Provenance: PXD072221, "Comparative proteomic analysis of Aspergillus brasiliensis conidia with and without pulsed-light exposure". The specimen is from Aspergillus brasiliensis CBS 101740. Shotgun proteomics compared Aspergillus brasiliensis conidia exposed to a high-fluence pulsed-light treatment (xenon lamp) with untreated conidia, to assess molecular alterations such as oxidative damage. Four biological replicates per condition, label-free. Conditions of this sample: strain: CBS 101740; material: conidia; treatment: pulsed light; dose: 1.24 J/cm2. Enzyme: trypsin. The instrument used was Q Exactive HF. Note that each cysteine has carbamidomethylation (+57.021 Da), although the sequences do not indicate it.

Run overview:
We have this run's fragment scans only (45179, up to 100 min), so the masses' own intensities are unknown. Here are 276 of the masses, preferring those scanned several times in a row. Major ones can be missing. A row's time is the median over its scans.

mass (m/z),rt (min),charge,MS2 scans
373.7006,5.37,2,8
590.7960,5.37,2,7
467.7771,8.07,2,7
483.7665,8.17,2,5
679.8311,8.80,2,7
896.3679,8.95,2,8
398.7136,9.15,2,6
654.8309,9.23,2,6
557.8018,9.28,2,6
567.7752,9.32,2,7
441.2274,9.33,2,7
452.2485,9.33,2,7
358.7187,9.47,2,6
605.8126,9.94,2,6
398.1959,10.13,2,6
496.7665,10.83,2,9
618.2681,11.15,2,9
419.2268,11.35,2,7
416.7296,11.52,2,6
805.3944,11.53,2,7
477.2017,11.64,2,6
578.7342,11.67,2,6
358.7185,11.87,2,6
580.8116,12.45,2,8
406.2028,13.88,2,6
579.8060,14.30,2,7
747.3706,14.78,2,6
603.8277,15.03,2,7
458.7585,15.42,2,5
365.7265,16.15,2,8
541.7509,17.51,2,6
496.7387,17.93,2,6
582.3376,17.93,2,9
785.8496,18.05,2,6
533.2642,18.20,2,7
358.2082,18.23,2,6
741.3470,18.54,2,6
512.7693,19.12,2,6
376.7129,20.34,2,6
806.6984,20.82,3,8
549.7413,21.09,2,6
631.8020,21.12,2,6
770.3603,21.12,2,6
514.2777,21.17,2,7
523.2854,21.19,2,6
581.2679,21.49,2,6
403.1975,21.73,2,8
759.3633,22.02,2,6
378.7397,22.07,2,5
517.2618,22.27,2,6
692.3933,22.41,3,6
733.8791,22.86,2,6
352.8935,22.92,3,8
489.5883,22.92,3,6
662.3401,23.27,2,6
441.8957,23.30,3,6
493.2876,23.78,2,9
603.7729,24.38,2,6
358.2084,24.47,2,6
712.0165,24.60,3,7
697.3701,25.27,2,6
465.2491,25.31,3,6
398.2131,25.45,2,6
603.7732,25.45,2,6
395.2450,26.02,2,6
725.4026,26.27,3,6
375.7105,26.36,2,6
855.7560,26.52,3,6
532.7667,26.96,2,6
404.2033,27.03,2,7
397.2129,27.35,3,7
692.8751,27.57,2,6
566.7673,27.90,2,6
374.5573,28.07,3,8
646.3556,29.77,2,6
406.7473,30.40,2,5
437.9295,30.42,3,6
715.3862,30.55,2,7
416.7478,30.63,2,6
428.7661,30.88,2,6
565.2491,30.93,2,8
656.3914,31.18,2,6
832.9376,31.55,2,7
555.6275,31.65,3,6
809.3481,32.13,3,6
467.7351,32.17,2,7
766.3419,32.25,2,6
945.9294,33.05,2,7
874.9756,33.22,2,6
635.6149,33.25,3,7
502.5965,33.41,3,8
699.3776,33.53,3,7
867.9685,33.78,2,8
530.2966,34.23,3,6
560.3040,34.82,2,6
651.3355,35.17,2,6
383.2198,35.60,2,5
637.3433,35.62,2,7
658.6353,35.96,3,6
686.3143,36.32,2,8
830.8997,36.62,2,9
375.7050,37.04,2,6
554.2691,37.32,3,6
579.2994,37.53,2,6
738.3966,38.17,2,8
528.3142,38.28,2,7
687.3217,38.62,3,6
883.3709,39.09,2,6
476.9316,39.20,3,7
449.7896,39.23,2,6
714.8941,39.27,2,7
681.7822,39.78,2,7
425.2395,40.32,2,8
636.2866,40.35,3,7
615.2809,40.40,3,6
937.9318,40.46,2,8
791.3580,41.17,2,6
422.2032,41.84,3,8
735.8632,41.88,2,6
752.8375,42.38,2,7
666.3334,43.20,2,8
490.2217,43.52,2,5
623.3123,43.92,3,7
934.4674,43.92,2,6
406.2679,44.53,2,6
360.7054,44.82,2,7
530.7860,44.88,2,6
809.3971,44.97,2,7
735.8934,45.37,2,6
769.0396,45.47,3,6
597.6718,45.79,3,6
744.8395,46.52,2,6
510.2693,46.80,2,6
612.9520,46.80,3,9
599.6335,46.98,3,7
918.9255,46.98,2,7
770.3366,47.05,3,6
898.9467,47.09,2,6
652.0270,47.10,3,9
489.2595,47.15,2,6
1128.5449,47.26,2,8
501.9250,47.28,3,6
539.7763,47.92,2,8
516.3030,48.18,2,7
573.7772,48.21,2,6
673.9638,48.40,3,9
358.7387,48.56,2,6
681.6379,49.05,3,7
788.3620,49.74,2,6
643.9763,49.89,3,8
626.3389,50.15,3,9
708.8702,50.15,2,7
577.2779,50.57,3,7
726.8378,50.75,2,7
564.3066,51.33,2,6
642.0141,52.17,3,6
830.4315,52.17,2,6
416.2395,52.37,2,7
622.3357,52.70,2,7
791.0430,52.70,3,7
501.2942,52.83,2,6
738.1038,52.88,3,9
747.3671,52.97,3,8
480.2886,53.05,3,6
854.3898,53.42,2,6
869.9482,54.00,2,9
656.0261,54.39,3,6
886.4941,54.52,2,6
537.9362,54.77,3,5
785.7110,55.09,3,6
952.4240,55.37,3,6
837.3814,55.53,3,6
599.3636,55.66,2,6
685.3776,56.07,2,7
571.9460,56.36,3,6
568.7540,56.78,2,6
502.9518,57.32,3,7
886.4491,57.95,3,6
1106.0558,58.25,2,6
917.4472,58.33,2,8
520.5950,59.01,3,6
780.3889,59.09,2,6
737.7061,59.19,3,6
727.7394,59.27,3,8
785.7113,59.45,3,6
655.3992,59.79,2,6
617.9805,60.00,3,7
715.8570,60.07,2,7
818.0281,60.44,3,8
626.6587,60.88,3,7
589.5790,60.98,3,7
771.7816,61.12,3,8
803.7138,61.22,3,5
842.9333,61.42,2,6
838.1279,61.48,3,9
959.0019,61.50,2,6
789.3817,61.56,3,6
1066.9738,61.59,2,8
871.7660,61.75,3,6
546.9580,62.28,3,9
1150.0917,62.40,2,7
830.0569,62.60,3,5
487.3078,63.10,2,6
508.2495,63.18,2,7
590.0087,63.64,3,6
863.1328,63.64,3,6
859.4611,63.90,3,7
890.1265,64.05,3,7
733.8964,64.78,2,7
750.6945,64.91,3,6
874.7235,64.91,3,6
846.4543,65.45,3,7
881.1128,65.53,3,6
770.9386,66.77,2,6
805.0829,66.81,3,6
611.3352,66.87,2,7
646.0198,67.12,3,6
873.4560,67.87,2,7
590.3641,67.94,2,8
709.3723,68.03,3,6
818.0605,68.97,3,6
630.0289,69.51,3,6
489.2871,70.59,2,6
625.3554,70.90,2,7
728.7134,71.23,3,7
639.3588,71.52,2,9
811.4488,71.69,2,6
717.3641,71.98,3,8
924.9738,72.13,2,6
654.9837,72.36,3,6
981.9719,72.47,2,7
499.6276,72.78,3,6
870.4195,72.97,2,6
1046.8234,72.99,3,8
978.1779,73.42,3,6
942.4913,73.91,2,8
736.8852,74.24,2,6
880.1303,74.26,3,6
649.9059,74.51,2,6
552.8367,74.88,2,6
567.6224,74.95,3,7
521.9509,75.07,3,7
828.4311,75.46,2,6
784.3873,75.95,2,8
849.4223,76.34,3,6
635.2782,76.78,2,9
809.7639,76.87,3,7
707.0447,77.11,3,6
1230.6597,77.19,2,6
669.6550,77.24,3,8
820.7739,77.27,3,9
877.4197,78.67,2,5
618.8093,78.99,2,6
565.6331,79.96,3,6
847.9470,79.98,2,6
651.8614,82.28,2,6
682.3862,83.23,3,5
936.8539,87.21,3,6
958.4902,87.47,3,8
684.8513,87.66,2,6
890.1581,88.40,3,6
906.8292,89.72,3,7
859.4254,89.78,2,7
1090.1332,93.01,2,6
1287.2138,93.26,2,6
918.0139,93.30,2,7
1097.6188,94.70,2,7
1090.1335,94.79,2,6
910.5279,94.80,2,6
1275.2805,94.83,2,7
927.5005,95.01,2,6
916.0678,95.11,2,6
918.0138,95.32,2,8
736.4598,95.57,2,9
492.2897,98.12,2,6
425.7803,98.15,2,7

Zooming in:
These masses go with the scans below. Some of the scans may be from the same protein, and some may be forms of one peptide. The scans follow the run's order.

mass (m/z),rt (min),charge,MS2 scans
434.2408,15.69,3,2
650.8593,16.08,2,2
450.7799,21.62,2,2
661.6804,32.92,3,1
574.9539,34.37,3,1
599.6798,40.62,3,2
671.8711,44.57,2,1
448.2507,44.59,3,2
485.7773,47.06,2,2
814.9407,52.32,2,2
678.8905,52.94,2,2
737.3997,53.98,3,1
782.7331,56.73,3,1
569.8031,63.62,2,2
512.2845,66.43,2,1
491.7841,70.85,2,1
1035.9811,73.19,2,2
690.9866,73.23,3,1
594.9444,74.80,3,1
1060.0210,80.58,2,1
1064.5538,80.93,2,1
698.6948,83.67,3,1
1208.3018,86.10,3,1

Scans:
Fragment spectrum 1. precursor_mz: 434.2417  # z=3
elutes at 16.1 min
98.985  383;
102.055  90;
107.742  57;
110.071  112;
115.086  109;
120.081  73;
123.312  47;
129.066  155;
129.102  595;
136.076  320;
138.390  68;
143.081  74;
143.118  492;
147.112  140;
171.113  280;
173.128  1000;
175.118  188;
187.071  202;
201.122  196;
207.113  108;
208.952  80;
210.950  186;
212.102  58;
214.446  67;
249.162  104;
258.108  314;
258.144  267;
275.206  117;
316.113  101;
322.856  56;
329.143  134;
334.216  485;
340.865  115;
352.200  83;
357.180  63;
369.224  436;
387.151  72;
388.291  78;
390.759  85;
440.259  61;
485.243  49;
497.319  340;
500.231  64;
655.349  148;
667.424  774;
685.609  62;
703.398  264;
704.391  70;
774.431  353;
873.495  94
Rank 1: VAAGEVAGEEIKK
Confidence: confident
Alternative assignments: -
From: Cytochrome b-c1 complex subunit 2, mitochondrial (ASPBRDRAFT_56991, A0A1L9UC73)
Explained peaks:
  102.055 immonium E
  129.102 y(1)-18
  143.118 a(2)
  147.112 y(1)
  171.113 b(2)
  258.108 AGE internal
  275.206 y(2)
  316.113 GEE internal
  329.143 AAGE internal
  352.200 y(6)^2+
  387.151 AGEE internal
  388.291 y(3)
  655.349 b(8)
  703.398 y(6)
  774.431 y(7)
  873.495 y(8)
Probably mixed in: SIGIKPPR, 2+, precursor 434.27. Ions: y(1) 175.118, b(2) 201.122, b(3) 258.144, y(3) 369.224, y(4) 497.319, y(6) 667.424

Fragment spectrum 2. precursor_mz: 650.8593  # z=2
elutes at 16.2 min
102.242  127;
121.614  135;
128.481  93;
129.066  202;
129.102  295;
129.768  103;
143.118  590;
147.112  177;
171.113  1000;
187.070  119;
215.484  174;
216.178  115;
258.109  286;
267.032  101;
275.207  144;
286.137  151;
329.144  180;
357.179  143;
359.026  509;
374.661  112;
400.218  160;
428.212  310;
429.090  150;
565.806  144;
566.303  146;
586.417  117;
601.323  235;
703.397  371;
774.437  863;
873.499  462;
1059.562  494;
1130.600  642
Same neutral mass as scan 1, at another charge and at about the same time. The peaks in common include that scan's b(2), y(1), y(2), y(6), y(7) and y(8).
Rank 1: VAAGEVAGEEIKK
Confidence: confident
Alternative assignments: -
From: Cytochrome b-c1 complex subunit 2, mitochondrial (ASPBRDRAFT_56991, A0A1L9UC73)
Explained peaks:
  129.066 AG internal
  129.102 y(1)-18
  143.118 a(2)
  147.112 y(1)
  171.113 b(2)
  187.070 GE internal
  258.109 AGE internal
  275.207 y(2)
  286.137 GEV internal
  329.144 AAGE internal
  400.218 a(5)
  428.212 b(5)
  565.806 y(11)^2+
  566.303 y(11)^2+ M+1
  601.323 y(12)^2+
  703.397 y(6)
  774.437 y(7)
  873.499 y(8)
  1059.562 y(10)
  1130.600 y(11)

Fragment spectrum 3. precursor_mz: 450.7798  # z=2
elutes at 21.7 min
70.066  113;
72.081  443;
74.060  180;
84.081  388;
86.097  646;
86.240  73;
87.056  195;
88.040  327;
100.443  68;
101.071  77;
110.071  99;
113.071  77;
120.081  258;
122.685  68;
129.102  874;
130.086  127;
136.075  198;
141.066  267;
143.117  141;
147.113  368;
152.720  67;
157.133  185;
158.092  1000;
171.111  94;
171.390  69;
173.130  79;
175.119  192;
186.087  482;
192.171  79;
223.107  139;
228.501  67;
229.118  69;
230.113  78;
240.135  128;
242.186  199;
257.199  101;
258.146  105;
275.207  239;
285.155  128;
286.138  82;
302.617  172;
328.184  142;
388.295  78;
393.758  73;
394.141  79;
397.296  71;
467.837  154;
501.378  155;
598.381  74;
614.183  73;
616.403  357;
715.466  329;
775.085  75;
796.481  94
Rank 1: NAVDLLKK
Confidence: confident
Alternative assignments: -
From: Cytochrome b-c1 complex subunit 2, mitochondrial (ASPBRDRAFT_56991, A0A1L9UC73)
Explained peaks:
  72.081 immonium V
  84.081 immonium K-17
  86.097 immonium L/I
  87.056 a(1)
  88.040 immonium D
  129.102 y(1)-18
  130.086 y(1)-17
  143.117 AV-28 internal
  147.113 y(1)
  158.092 a(2)
  171.111 AV internal
  186.087 b(2)
  229.118 DL internal
  242.186 LK internal
  257.199 y(2)-18
  275.207 y(2)
  285.155 b(3)
  286.138 AVD internal
  328.184 VDL internal
  388.295 y(3)
  393.758 y(7)^2+
  501.378 y(4)
  598.381 y(5)-18
  616.403 y(5)
  715.466 y(6)

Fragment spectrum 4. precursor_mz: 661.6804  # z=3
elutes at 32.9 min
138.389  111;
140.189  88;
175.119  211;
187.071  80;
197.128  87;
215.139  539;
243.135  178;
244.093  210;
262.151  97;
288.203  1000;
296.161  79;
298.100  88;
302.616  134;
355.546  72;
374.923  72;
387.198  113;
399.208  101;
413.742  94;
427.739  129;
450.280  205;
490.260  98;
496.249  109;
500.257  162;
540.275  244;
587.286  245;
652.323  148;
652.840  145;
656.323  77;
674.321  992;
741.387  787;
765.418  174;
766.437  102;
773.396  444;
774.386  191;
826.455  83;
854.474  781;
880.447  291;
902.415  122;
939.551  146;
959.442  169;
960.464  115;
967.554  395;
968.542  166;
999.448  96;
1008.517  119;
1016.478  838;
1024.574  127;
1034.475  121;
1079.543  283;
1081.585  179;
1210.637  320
Rank 1: INREVELLGGEVSSTHSR
Confidence: confident
Alternative assignments: -
From: Cytochrome b-c1 complex subunit 2, mitochondrial (ASPBRDRAFT_56991, A0A1L9UC73)
Explained peaks:
  175.119 y(1)
  187.071 GE internal
  215.139 EL-28 internal
  243.135 EL internal
  244.093 GGE internal
  262.151 y(2)
  387.198 y(7)^2+
  399.208 y(3)
  427.739 b(7)^2+
  496.249 b(4)-17
  500.257 y(4)
  587.286 y(5)
  674.321 y(6)
  741.387 b(6)
  773.396 y(7)
  854.474 b(7)
  959.442 y(9)
  967.554 b(8)
  999.448 y(10)-17
  1016.478 y(10)
  1024.574 b(9)
  1081.585 b(10)
  1210.637 b(11)

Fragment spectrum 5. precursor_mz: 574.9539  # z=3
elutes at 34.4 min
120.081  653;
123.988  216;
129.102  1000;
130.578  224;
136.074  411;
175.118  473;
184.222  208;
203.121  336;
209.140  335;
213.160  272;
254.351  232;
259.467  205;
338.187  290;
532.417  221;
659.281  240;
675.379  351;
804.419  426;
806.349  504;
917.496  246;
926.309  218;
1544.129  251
Rank 1: HVGDSYFLESGDKIR
Confidence: probable
Alternative assignments: -
From: Fe2OG dioxygenase domain-containing protein (ASPBRDRAFT_175890, A0A1L9ULR8)
Explained peaks:
  120.081 immonium F
  136.074 immonium Y
  175.118 y(1)
  209.140 a(2)
  338.187 y(6)^2+
  659.281 b(6)
  675.379 y(6)
  804.419 y(7)
  806.349 b(7)
  917.496 y(8)

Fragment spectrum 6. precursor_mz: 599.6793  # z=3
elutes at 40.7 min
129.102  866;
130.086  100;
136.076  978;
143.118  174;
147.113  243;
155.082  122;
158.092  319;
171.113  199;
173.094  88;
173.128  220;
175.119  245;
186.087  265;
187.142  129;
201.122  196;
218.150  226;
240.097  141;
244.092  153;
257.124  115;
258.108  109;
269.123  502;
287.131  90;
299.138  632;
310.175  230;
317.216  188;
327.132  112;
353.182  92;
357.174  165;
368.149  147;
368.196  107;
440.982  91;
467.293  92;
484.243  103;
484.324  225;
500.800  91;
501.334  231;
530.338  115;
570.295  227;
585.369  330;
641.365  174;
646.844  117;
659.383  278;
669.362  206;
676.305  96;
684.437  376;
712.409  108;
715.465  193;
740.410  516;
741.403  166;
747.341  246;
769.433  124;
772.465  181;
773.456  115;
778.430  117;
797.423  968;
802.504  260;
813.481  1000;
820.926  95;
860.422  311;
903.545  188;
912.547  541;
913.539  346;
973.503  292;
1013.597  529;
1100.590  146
Rank 1: VANREVAGPTSTLALVAK
Confidence: confident
Alternative assignments: -
From: Cytochrome b-c1 complex subunit 2, mitochondrial (ASPBRDRAFT_56991, A0A1L9UC73)
Explained peaks:
  129.102 y(1)-18
  130.086 y(1)-17
  143.118 a(2)
  147.113 y(1)
  171.113 b(2)
  201.122 y(2)-17
  218.150 y(2)
  317.216 y(3)
  357.174 EVAG internal
  500.800 y(10)^2+
  501.334 y(5)
  570.295 b(5)
  641.365 a(6)
  669.362 b(6)
  712.409 a(7)
  715.465 y(7)
  740.410 b(7)
  797.423 b(8)
  802.504 y(8)
  903.545 y(9)

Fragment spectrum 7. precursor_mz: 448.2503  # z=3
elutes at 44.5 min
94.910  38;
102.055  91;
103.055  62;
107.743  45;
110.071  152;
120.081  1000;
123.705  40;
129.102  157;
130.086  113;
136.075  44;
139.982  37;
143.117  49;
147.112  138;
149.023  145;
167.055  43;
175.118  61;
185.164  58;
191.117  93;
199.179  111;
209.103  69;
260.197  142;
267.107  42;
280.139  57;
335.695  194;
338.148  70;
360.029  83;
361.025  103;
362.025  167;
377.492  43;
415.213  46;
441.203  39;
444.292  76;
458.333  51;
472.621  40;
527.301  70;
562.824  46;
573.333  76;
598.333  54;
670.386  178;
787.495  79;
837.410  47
Rank 1: FAAHELSEVVLK
Confidence: confident
Alternative assignments: -
From: Cytochrome b-c1 complex subunit 2, mitochondrial (ASPBRDRAFT_56991, A0A1L9UC73)
Explained peaks:
  102.055 immonium E
  110.071 immonium H
  120.081 immonium F
  129.102 y(1)-18
  130.086 y(1)-17
  147.112 y(1)
  191.117 a(2)
  209.103 AH internal
  260.197 y(2)
  267.107 HE internal
  280.139 AAH internal
  338.148 AHE internal
  458.333 y(4)
  527.301 y(9)^2+
  562.824 y(10)^2+
  598.333 y(11)^2+
  787.495 y(7)

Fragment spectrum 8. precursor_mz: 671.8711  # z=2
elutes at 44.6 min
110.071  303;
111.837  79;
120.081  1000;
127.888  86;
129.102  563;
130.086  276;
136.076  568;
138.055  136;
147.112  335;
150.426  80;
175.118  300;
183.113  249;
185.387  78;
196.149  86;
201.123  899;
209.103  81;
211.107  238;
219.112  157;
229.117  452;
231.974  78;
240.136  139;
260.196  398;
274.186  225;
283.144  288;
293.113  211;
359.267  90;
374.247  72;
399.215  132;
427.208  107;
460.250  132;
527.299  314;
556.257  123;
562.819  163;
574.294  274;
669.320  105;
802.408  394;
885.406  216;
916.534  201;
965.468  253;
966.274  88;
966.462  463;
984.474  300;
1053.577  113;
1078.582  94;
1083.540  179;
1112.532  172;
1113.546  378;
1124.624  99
Same neutral mass as scan 7, in a different charge state and at about the same time. The peaks in common include that scan's y(1), y(2), y(9)^2+ and y(10)^2+.
Rank 1: FAAHELSEVVLK
Confidence: confident
Alternative assignments: -
From: Cytochrome b-c1 complex subunit 2, mitochondrial (ASPBRDRAFT_56991, A0A1L9UC73)
Explained peaks:
  110.071 immonium H
  120.081 immonium F
  129.102 y(1)-18
  130.086 y(1)-17
  147.112 y(1)
  183.113 LS-18 internal
  201.123 LS internal
  209.103 AH internal
  219.112 b(2)
  260.196 y(2)
  359.267 y(3)
  399.215 a(4)
  427.208 b(4)
  527.299 y(9)^2+
  556.257 b(5)
  562.819 y(10)^2+
  885.406 b(8)
  916.534 y(8)
  966.462 b(9)-18
  984.474 b(9)
  1053.577 y(9)
  1083.540 b(10)
  1124.624 y(10)
Probably mixed in: EVFYEVNGEVR, 2+, precursor 670.83. Ions: y(1) 175.118, b(2) 229.117, y(2) 274.186, y(4) 460.250, y(5) 574.294, y(7) 802.408, y(8) 965.468, y(9) 1112.532

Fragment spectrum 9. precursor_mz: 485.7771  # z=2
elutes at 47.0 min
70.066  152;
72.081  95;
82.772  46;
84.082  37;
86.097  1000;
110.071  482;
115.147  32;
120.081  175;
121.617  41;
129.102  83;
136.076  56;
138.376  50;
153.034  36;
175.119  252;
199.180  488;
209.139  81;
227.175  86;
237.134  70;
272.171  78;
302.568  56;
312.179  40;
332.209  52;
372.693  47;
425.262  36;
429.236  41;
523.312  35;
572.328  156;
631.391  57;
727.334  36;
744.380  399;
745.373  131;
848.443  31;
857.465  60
Rank 1: no peptide assigned

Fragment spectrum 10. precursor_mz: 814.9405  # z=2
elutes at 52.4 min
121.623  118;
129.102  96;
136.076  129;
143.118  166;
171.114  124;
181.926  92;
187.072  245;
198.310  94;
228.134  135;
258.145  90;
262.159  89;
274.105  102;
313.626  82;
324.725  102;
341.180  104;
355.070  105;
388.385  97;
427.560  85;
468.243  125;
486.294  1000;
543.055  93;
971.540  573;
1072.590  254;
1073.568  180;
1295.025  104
Rank 1: GLGESITPSTTVPLEK
Confidence: probable
Alternative assignments: -
From: Cytochrome b-c1 complex subunit 2, mitochondrial (ASPBRDRAFT_56991, A0A1L9UC73)
Explained peaks:
  129.102 y(1)-18
  143.118 a(2)
  171.114 b(2)
  187.072 GE internal
  228.134 b(3)
  258.145 y(2)-18
  274.105 GES internal
  486.294 y(4)
  971.540 y(9)
  1072.590 y(10)

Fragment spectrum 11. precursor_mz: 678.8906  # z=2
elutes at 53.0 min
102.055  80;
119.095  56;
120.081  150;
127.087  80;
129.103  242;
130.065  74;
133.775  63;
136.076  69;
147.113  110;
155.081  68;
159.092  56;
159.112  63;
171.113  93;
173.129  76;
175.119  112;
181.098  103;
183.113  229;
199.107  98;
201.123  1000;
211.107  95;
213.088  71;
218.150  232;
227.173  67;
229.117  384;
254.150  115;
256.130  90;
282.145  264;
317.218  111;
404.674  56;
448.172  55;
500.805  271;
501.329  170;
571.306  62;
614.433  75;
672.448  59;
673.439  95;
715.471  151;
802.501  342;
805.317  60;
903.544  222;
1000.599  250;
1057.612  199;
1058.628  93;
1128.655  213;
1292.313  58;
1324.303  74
Relative to scan 6, the neutral mass is about 440.25 Da lighter. Shared peaks include that scan's y(1), y(2), y(3), y(7), y(8), y(9) and y(10)^2+. Shifted by that mass: that scan's b(6) to 229.117 (b(2) here).
Rank 1: EVAGPTSTLALVAK
Confidence: confident
Alternative assignments: -
From: Cytochrome b-c1 complex subunit 2, mitochondrial (ASPBRDRAFT_56991, A0A1L9UC73)
Explained peaks:
  102.055 a(1)
  127.087 GP-28 internal
  129.103 y(1)-18
  147.113 y(1)
  155.081 GP internal
  171.113 VA internal
  181.098 PT-18 internal
  199.107 PT internal
  201.123 a(2)
  211.107 b(2)-18
  218.150 y(2)
  229.117 b(2)
  256.130 GPT internal
  282.145 b(3)-18
  317.218 y(3)
  500.805 y(10)^2+
  571.306 PTSTLA internal
  614.433 y(6)
  715.471 y(7)
  802.501 y(8)
  903.544 y(9)
  1000.599 y(10)
  1057.612 y(11)
  1128.655 y(12)

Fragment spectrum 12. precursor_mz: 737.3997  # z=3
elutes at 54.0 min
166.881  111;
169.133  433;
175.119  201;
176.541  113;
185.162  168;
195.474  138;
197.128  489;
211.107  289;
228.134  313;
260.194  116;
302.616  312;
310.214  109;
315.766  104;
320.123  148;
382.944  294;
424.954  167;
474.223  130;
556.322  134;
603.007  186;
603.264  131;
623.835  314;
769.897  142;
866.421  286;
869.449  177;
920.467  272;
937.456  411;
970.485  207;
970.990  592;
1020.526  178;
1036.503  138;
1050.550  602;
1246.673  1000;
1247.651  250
Rank 1: no reliable match

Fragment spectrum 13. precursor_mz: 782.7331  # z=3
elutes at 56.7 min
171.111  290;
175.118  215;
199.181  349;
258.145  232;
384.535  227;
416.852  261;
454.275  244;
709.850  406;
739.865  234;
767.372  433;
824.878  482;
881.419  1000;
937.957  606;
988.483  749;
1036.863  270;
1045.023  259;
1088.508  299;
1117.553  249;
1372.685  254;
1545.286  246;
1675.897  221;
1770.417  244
Rank 1: IGSLTLIDDVNTGASENSDLRR
Confidence: probable
Alternative assignments: -
From: Vacuolar protein sorting-associated protein (ASPBRDRAFT_196577, A0A1L9UHF8)
Explained peaks:
  171.111 b(2)
  175.118 y(1)
  258.145 b(3)
  709.850 y(13)^2+
  767.372 y(14)^2+
  824.878 y(15)^2+
  881.419 y(16)^2+
  937.957 y(17)^2+
  988.483 y(18)^2+
  1045.023 y(19)^2+

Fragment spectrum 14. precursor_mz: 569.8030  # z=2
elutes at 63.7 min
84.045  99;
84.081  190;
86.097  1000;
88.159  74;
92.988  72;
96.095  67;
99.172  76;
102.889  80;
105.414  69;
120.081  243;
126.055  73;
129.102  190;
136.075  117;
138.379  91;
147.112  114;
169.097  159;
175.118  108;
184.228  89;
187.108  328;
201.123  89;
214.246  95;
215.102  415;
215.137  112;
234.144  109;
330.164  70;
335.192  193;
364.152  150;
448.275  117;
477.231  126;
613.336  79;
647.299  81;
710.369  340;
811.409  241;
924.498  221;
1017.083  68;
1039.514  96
Rank 1: VDLTFDLTSK
Confidence: confident
Alternative assignments: -
From: Uncharacterized protein (ASPBRDRAFT_178962, A0A1L9UH97)
Explained peaks:
  84.081 immonium K-17
  86.097 immonium L/I
  120.081 immonium F
  129.102 y(1)-18
  147.112 y(1)
  187.108 a(2)
  215.102 b(2)
  215.137 LT internal
  234.144 y(2)
  330.164 DLT internal
  335.192 y(3)
  364.152 TFD internal
  448.275 y(4)
  477.231 DLTF internal
  710.369 y(6)
  811.409 y(7)
  924.498 y(8)

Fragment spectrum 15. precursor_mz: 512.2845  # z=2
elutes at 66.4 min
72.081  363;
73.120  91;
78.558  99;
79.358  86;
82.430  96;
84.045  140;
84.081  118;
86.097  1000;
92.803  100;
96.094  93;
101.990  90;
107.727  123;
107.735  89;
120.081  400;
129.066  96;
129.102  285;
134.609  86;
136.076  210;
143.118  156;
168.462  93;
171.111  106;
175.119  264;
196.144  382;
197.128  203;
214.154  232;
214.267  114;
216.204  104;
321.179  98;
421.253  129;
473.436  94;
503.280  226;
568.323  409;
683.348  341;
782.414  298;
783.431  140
Rank 1: QIVDFFVR
Confidence: confident
Alternative assignments: -
From: Malic enzyme (ASPBRDRAFT_135941, A0A1L9U6Y8)
Explained peaks:
  72.081 immonium V
  84.045 immonium Q-17
  86.097 immonium L/I
  120.081 immonium F
  175.119 y(1)
  214.154 a(2)
  421.253 y(3)
  503.280 precursor-18^2+
  568.323 y(4)
  683.348 y(5)
  782.414 y(6)

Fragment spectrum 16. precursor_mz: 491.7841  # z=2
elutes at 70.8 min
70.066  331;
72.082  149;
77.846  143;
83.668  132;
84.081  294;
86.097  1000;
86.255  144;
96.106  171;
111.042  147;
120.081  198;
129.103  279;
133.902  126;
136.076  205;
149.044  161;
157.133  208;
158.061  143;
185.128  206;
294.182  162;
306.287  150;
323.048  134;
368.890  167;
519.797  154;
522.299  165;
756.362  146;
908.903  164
Rank 1: IAYIDLFK
Confidence: possible
Alternative assignments: -
From: Vacuolar protein sorting-associated protein (ASPBRDRAFT_196577, A0A1L9UHF8), if the peptide is right
Explained peaks:
  84.081 immonium K-17
  86.097 immonium L/I
  120.081 immonium F
  129.103 y(1)-18
  136.076 immonium Y
  157.133 a(2)
  185.128 b(2)
  294.182 y(2)
  522.299 y(4)

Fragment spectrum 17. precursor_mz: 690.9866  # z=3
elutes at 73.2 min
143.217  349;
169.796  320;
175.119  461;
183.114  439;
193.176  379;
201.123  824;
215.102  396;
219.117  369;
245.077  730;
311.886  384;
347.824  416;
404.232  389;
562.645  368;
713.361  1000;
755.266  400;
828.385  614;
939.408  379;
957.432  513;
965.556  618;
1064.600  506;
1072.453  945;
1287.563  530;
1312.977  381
Rank 1: EVVVDEISQDEDYEVFR
Confidence: probable
Alternative assignments: -
From: Cofilin (ASPBRDRAFT_24854, A0A1L9UZQ5)
Explained peaks:
  175.119 y(1)
  201.123 a(2)
  215.102 VD internal
  245.077 DE internal
  404.232 y(3)-17
  713.361 y(5)
  828.385 y(6)
  939.408 y(7)-18
  957.432 y(7)
  1072.453 y(8)
  1287.563 y(10)

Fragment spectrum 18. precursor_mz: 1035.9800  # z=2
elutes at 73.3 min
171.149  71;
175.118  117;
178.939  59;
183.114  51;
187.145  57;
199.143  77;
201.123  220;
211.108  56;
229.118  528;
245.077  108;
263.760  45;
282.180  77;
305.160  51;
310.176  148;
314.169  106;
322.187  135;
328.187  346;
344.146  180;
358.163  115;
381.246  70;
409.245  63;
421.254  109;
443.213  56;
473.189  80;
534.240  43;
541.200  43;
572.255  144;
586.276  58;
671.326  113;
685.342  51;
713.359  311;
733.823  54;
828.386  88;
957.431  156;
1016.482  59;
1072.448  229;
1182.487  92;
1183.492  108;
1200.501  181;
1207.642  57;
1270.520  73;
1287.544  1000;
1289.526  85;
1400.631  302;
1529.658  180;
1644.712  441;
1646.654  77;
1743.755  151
Same neutral mass as scan 17, at another charge and at about the same time. The peaks in common include that scan's y(1), y(5), y(6), y(7), y(8) and y(10).
Rank 1: EVVVDEISQDEDYEVFR
Confidence: confident
Alternative assignments: -
From: Cofilin (ASPBRDRAFT_24854, A0A1L9UZQ5)
Explained peaks:
  171.149 VV-28 internal
  175.118 y(1)
  199.143 VV internal
  201.123 a(2)
  211.108 b(2)-18
  229.118 b(2)
  245.077 DE internal
  305.160 y(2)-17
  310.176 b(3)-18
  314.169 VVD internal
  322.187 y(2)
  328.187 b(3)
  344.146 VDE internal
  358.163 DEI internal
  409.245 b(4)-18
  421.254 y(3)
  443.213 VVDE internal
  671.326 b(6)
  713.359 y(5)
  828.386 y(6)
  957.431 y(7)
  1072.448 y(8)
  1182.487 y(9)-18
  1183.492 y(9)-17
  1200.501 y(9)
  1270.520 y(10)-17
  1287.544 y(10)
  1400.631 y(11)
  1529.658 y(12)
  1644.712 y(13)
  1743.755 y(14)

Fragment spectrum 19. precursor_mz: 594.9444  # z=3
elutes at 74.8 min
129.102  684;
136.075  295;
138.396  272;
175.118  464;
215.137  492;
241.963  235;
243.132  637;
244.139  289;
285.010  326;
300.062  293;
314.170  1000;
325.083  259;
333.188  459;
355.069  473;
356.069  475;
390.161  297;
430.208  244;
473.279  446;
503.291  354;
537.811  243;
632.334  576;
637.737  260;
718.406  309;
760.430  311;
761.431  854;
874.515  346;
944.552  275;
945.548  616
Rank 1: unknown

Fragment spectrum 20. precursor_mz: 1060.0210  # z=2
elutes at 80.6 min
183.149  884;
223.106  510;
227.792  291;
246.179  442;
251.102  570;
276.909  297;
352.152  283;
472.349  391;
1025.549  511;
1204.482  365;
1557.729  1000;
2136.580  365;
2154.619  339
Rank 1: SYTPISSDNEAGYFDLLVK
Confidence: probable
Alternative assignments: -
From: NADH-cytochrome b5 reductase (ASPBRDRAFT_664628, A0A1L9UX92)
Explained peaks:
  223.106 a(2)
  246.179 y(2)
  251.102 b(2)
  352.152 b(3)
  472.349 y(4)
  1025.549 y(9)
  1204.482 b(12)-18
  1557.729 y(14)

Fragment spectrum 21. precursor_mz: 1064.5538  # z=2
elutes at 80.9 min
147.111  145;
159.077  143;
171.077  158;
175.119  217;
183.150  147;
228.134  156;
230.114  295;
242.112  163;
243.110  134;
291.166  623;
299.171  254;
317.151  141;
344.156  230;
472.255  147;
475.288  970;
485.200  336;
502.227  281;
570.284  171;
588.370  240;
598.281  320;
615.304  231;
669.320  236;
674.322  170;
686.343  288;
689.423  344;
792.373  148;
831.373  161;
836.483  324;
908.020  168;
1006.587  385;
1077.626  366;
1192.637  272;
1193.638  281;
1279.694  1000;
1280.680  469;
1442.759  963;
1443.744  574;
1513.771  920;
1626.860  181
Rank 1: ASTQNLAYSDAGLFTIALSGK
Confidence: confident
Alternative assignments: -
From: Cytochrome b-c1 complex subunit 2, mitochondrial (ASPBRDRAFT_56991, A0A1L9UC73)
Explained peaks:
  147.111 y(1)
  159.077 b(2)
  228.134 NL internal
  230.114 TQ internal
  242.112 b(3)-18
  291.166 y(3)
  299.171 NLA internal
  344.156 TQN internal
  475.288 y(5)
  485.200 b(5)-17
  502.227 b(5)
  588.370 y(6)
  598.281 b(6)-17
  615.304 b(6)
  669.320 b(7)-17
  686.343 b(7)
  689.423 y(7)
  836.483 y(8)
  1006.587 y(10)
  1077.626 y(11)
  1192.637 y(12)
  1193.638 y(12) M+1
  1279.694 y(13)
  1442.759 y(14)
  1513.771 y(15)
  1626.860 y(16)

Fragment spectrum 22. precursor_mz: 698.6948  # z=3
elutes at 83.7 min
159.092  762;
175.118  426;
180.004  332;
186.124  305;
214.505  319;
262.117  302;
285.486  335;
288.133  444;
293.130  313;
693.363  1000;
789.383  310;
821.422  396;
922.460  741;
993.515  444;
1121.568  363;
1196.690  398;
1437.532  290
Rank 1: WTPGFSLLAQATQGFSQVR
Confidence: probable
Alternative assignments: -
From: Cytochrome b-c1 complex subunit 2, mitochondrial (ASPBRDRAFT_56991, A0A1L9UC73)
Explained peaks:
  159.092 immonium W
  175.118 y(1)
  288.133 b(2)
  693.363 y(6)
  789.383 b(7)
  821.422 y(7)
  922.460 y(8)
  993.515 y(9)
  1121.568 y(10)

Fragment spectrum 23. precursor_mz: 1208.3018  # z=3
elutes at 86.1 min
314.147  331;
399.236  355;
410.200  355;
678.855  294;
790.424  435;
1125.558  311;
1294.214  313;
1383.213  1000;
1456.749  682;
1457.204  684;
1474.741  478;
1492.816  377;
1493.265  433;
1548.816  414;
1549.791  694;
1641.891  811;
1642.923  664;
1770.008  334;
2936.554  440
Rank 1: AGNALVIAFPGSGAFGTSAYKPEASVLAALLGGESSIK selected as M+1
Confidence: possible
Alternative assignments: AGN(+0.98)ALVIAFPGSGAFGTSAYKPEASVLAALLGGESSIK, unlikely
Deamidation and a 13C precursor both add about 1 Da.
From: Cytochrome b-c1 complex subunit 2, mitochondrial (ASPBRDRAFT_56991, A0A1L9UC73), if the peptide is right
Explained peaks for the leading candidate:
  314.147 b(4)
  410.200 b(5)-17
  790.424 y(8)
  1383.213 y(29)^2+
  1456.749 y(30)^2+
  1492.816 b(32)-18^2+
  1493.265 b(32)-17^2+
  1548.816 y(32)^2+
  1641.891 y(17)
  1770.008 y(18)

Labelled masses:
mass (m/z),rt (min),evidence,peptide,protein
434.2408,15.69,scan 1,VAAGEVAGEEIKK,"Cytochrome b-c1 complex subunit 2, mitochondrial (A0A1L9UC73)"
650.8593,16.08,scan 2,VAAGEVAGEEIKK,"Cytochrome b-c1 complex subunit 2, mitochondrial (A0A1L9UC73)"
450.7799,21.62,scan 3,NAVDLLKK,"Cytochrome b-c1 complex subunit 2, mitochondrial (A0A1L9UC73)"
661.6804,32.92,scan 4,INREVELLGGEVSSTHSR,"Cytochrome b-c1 complex subunit 2, mitochondrial (A0A1L9UC73)"
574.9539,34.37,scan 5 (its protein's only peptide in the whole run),HVGDSYFLESGDKIR,Fe2OG dioxygenase domain-containing protein (A0A1L9ULR8) (rests on one peptide)
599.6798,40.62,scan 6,VANREVAGPTSTLALVAK,"Cytochrome b-c1 complex subunit 2, mitochondrial (A0A1L9UC73)"
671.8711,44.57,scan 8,FAAHELSEVVLK,"Cytochrome b-c1 complex subunit 2, mitochondrial (A0A1L9UC73)"
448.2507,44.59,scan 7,FAAHELSEVVLK,"Cytochrome b-c1 complex subunit 2, mitochondrial (A0A1L9UC73)"
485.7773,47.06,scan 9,unlabelled,-
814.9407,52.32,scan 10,GLGESITPSTTVPLEK,"Cytochrome b-c1 complex subunit 2, mitochondrial (A0A1L9UC73)"
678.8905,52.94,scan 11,EVAGPTSTLALVAK,"Cytochrome b-c1 complex subunit 2, mitochondrial (A0A1L9UC73)"
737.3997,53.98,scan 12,unlabelled,-
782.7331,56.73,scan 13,IGSLTLIDDVNTGASENSDLRR,Vacuolar protein sorting-associated protein (A0A1L9UHF8)
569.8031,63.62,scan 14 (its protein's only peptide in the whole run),VDLTFDLTSK,Uncharacterized protein (A0A1L9UH97) (rests on one peptide)
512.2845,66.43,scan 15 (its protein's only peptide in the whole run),QIVDFFVR,Malic enzyme (A0A1L9U6Y8) (rests on one peptide)
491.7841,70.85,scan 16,IAYIDLFK (uncertain),"Vacuolar protein sorting-associated protein (A0A1L9UHF8), if the peptide is right"
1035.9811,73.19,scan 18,EVVVDEISQDEDYEVFR,Cofilin (A0A1L9UZQ5)
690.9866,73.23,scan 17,EVVVDEISQDEDYEVFR,Cofilin (A0A1L9UZQ5)
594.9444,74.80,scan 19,unlabelled,-
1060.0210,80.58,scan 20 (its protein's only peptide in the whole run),SYTPISSDNEAGYFDLLVK,NADH-cytochrome b5 reductase (A0A1L9UX92) (rests on one peptide)
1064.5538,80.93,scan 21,ASTQNLAYSDAGLFTIALSGK,"Cytochrome b-c1 complex subunit 2, mitochondrial (A0A1L9UC73)"
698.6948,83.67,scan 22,WTPGFSLLAQATQGFSQVR,"Cytochrome b-c1 complex subunit 2, mitochondrial (A0A1L9UC73)"
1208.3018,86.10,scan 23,AGNALVIAFPGSGAFGTSAYKPEASVLAALLGGESSIK selected as M+1 (only a guess),"Cytochrome b-c1 complex subunit 2, mitochondrial (A0A1L9UC73), if the peptide is right"

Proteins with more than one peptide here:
- Scans 1, 2, 3, 4, 6, 7, 8, 10, 11, 21 and 22: 9 peptides of Cytochrome b-c1 complex subunit 2, mitochondrial (ASPBRDRAFT_56991, A0A1L9UC73). These scans cover residues 51-68, 99-116, 146-157, 186-201, 306-345 and 355-375 of its 459 residues. Scan 23 may belong here too.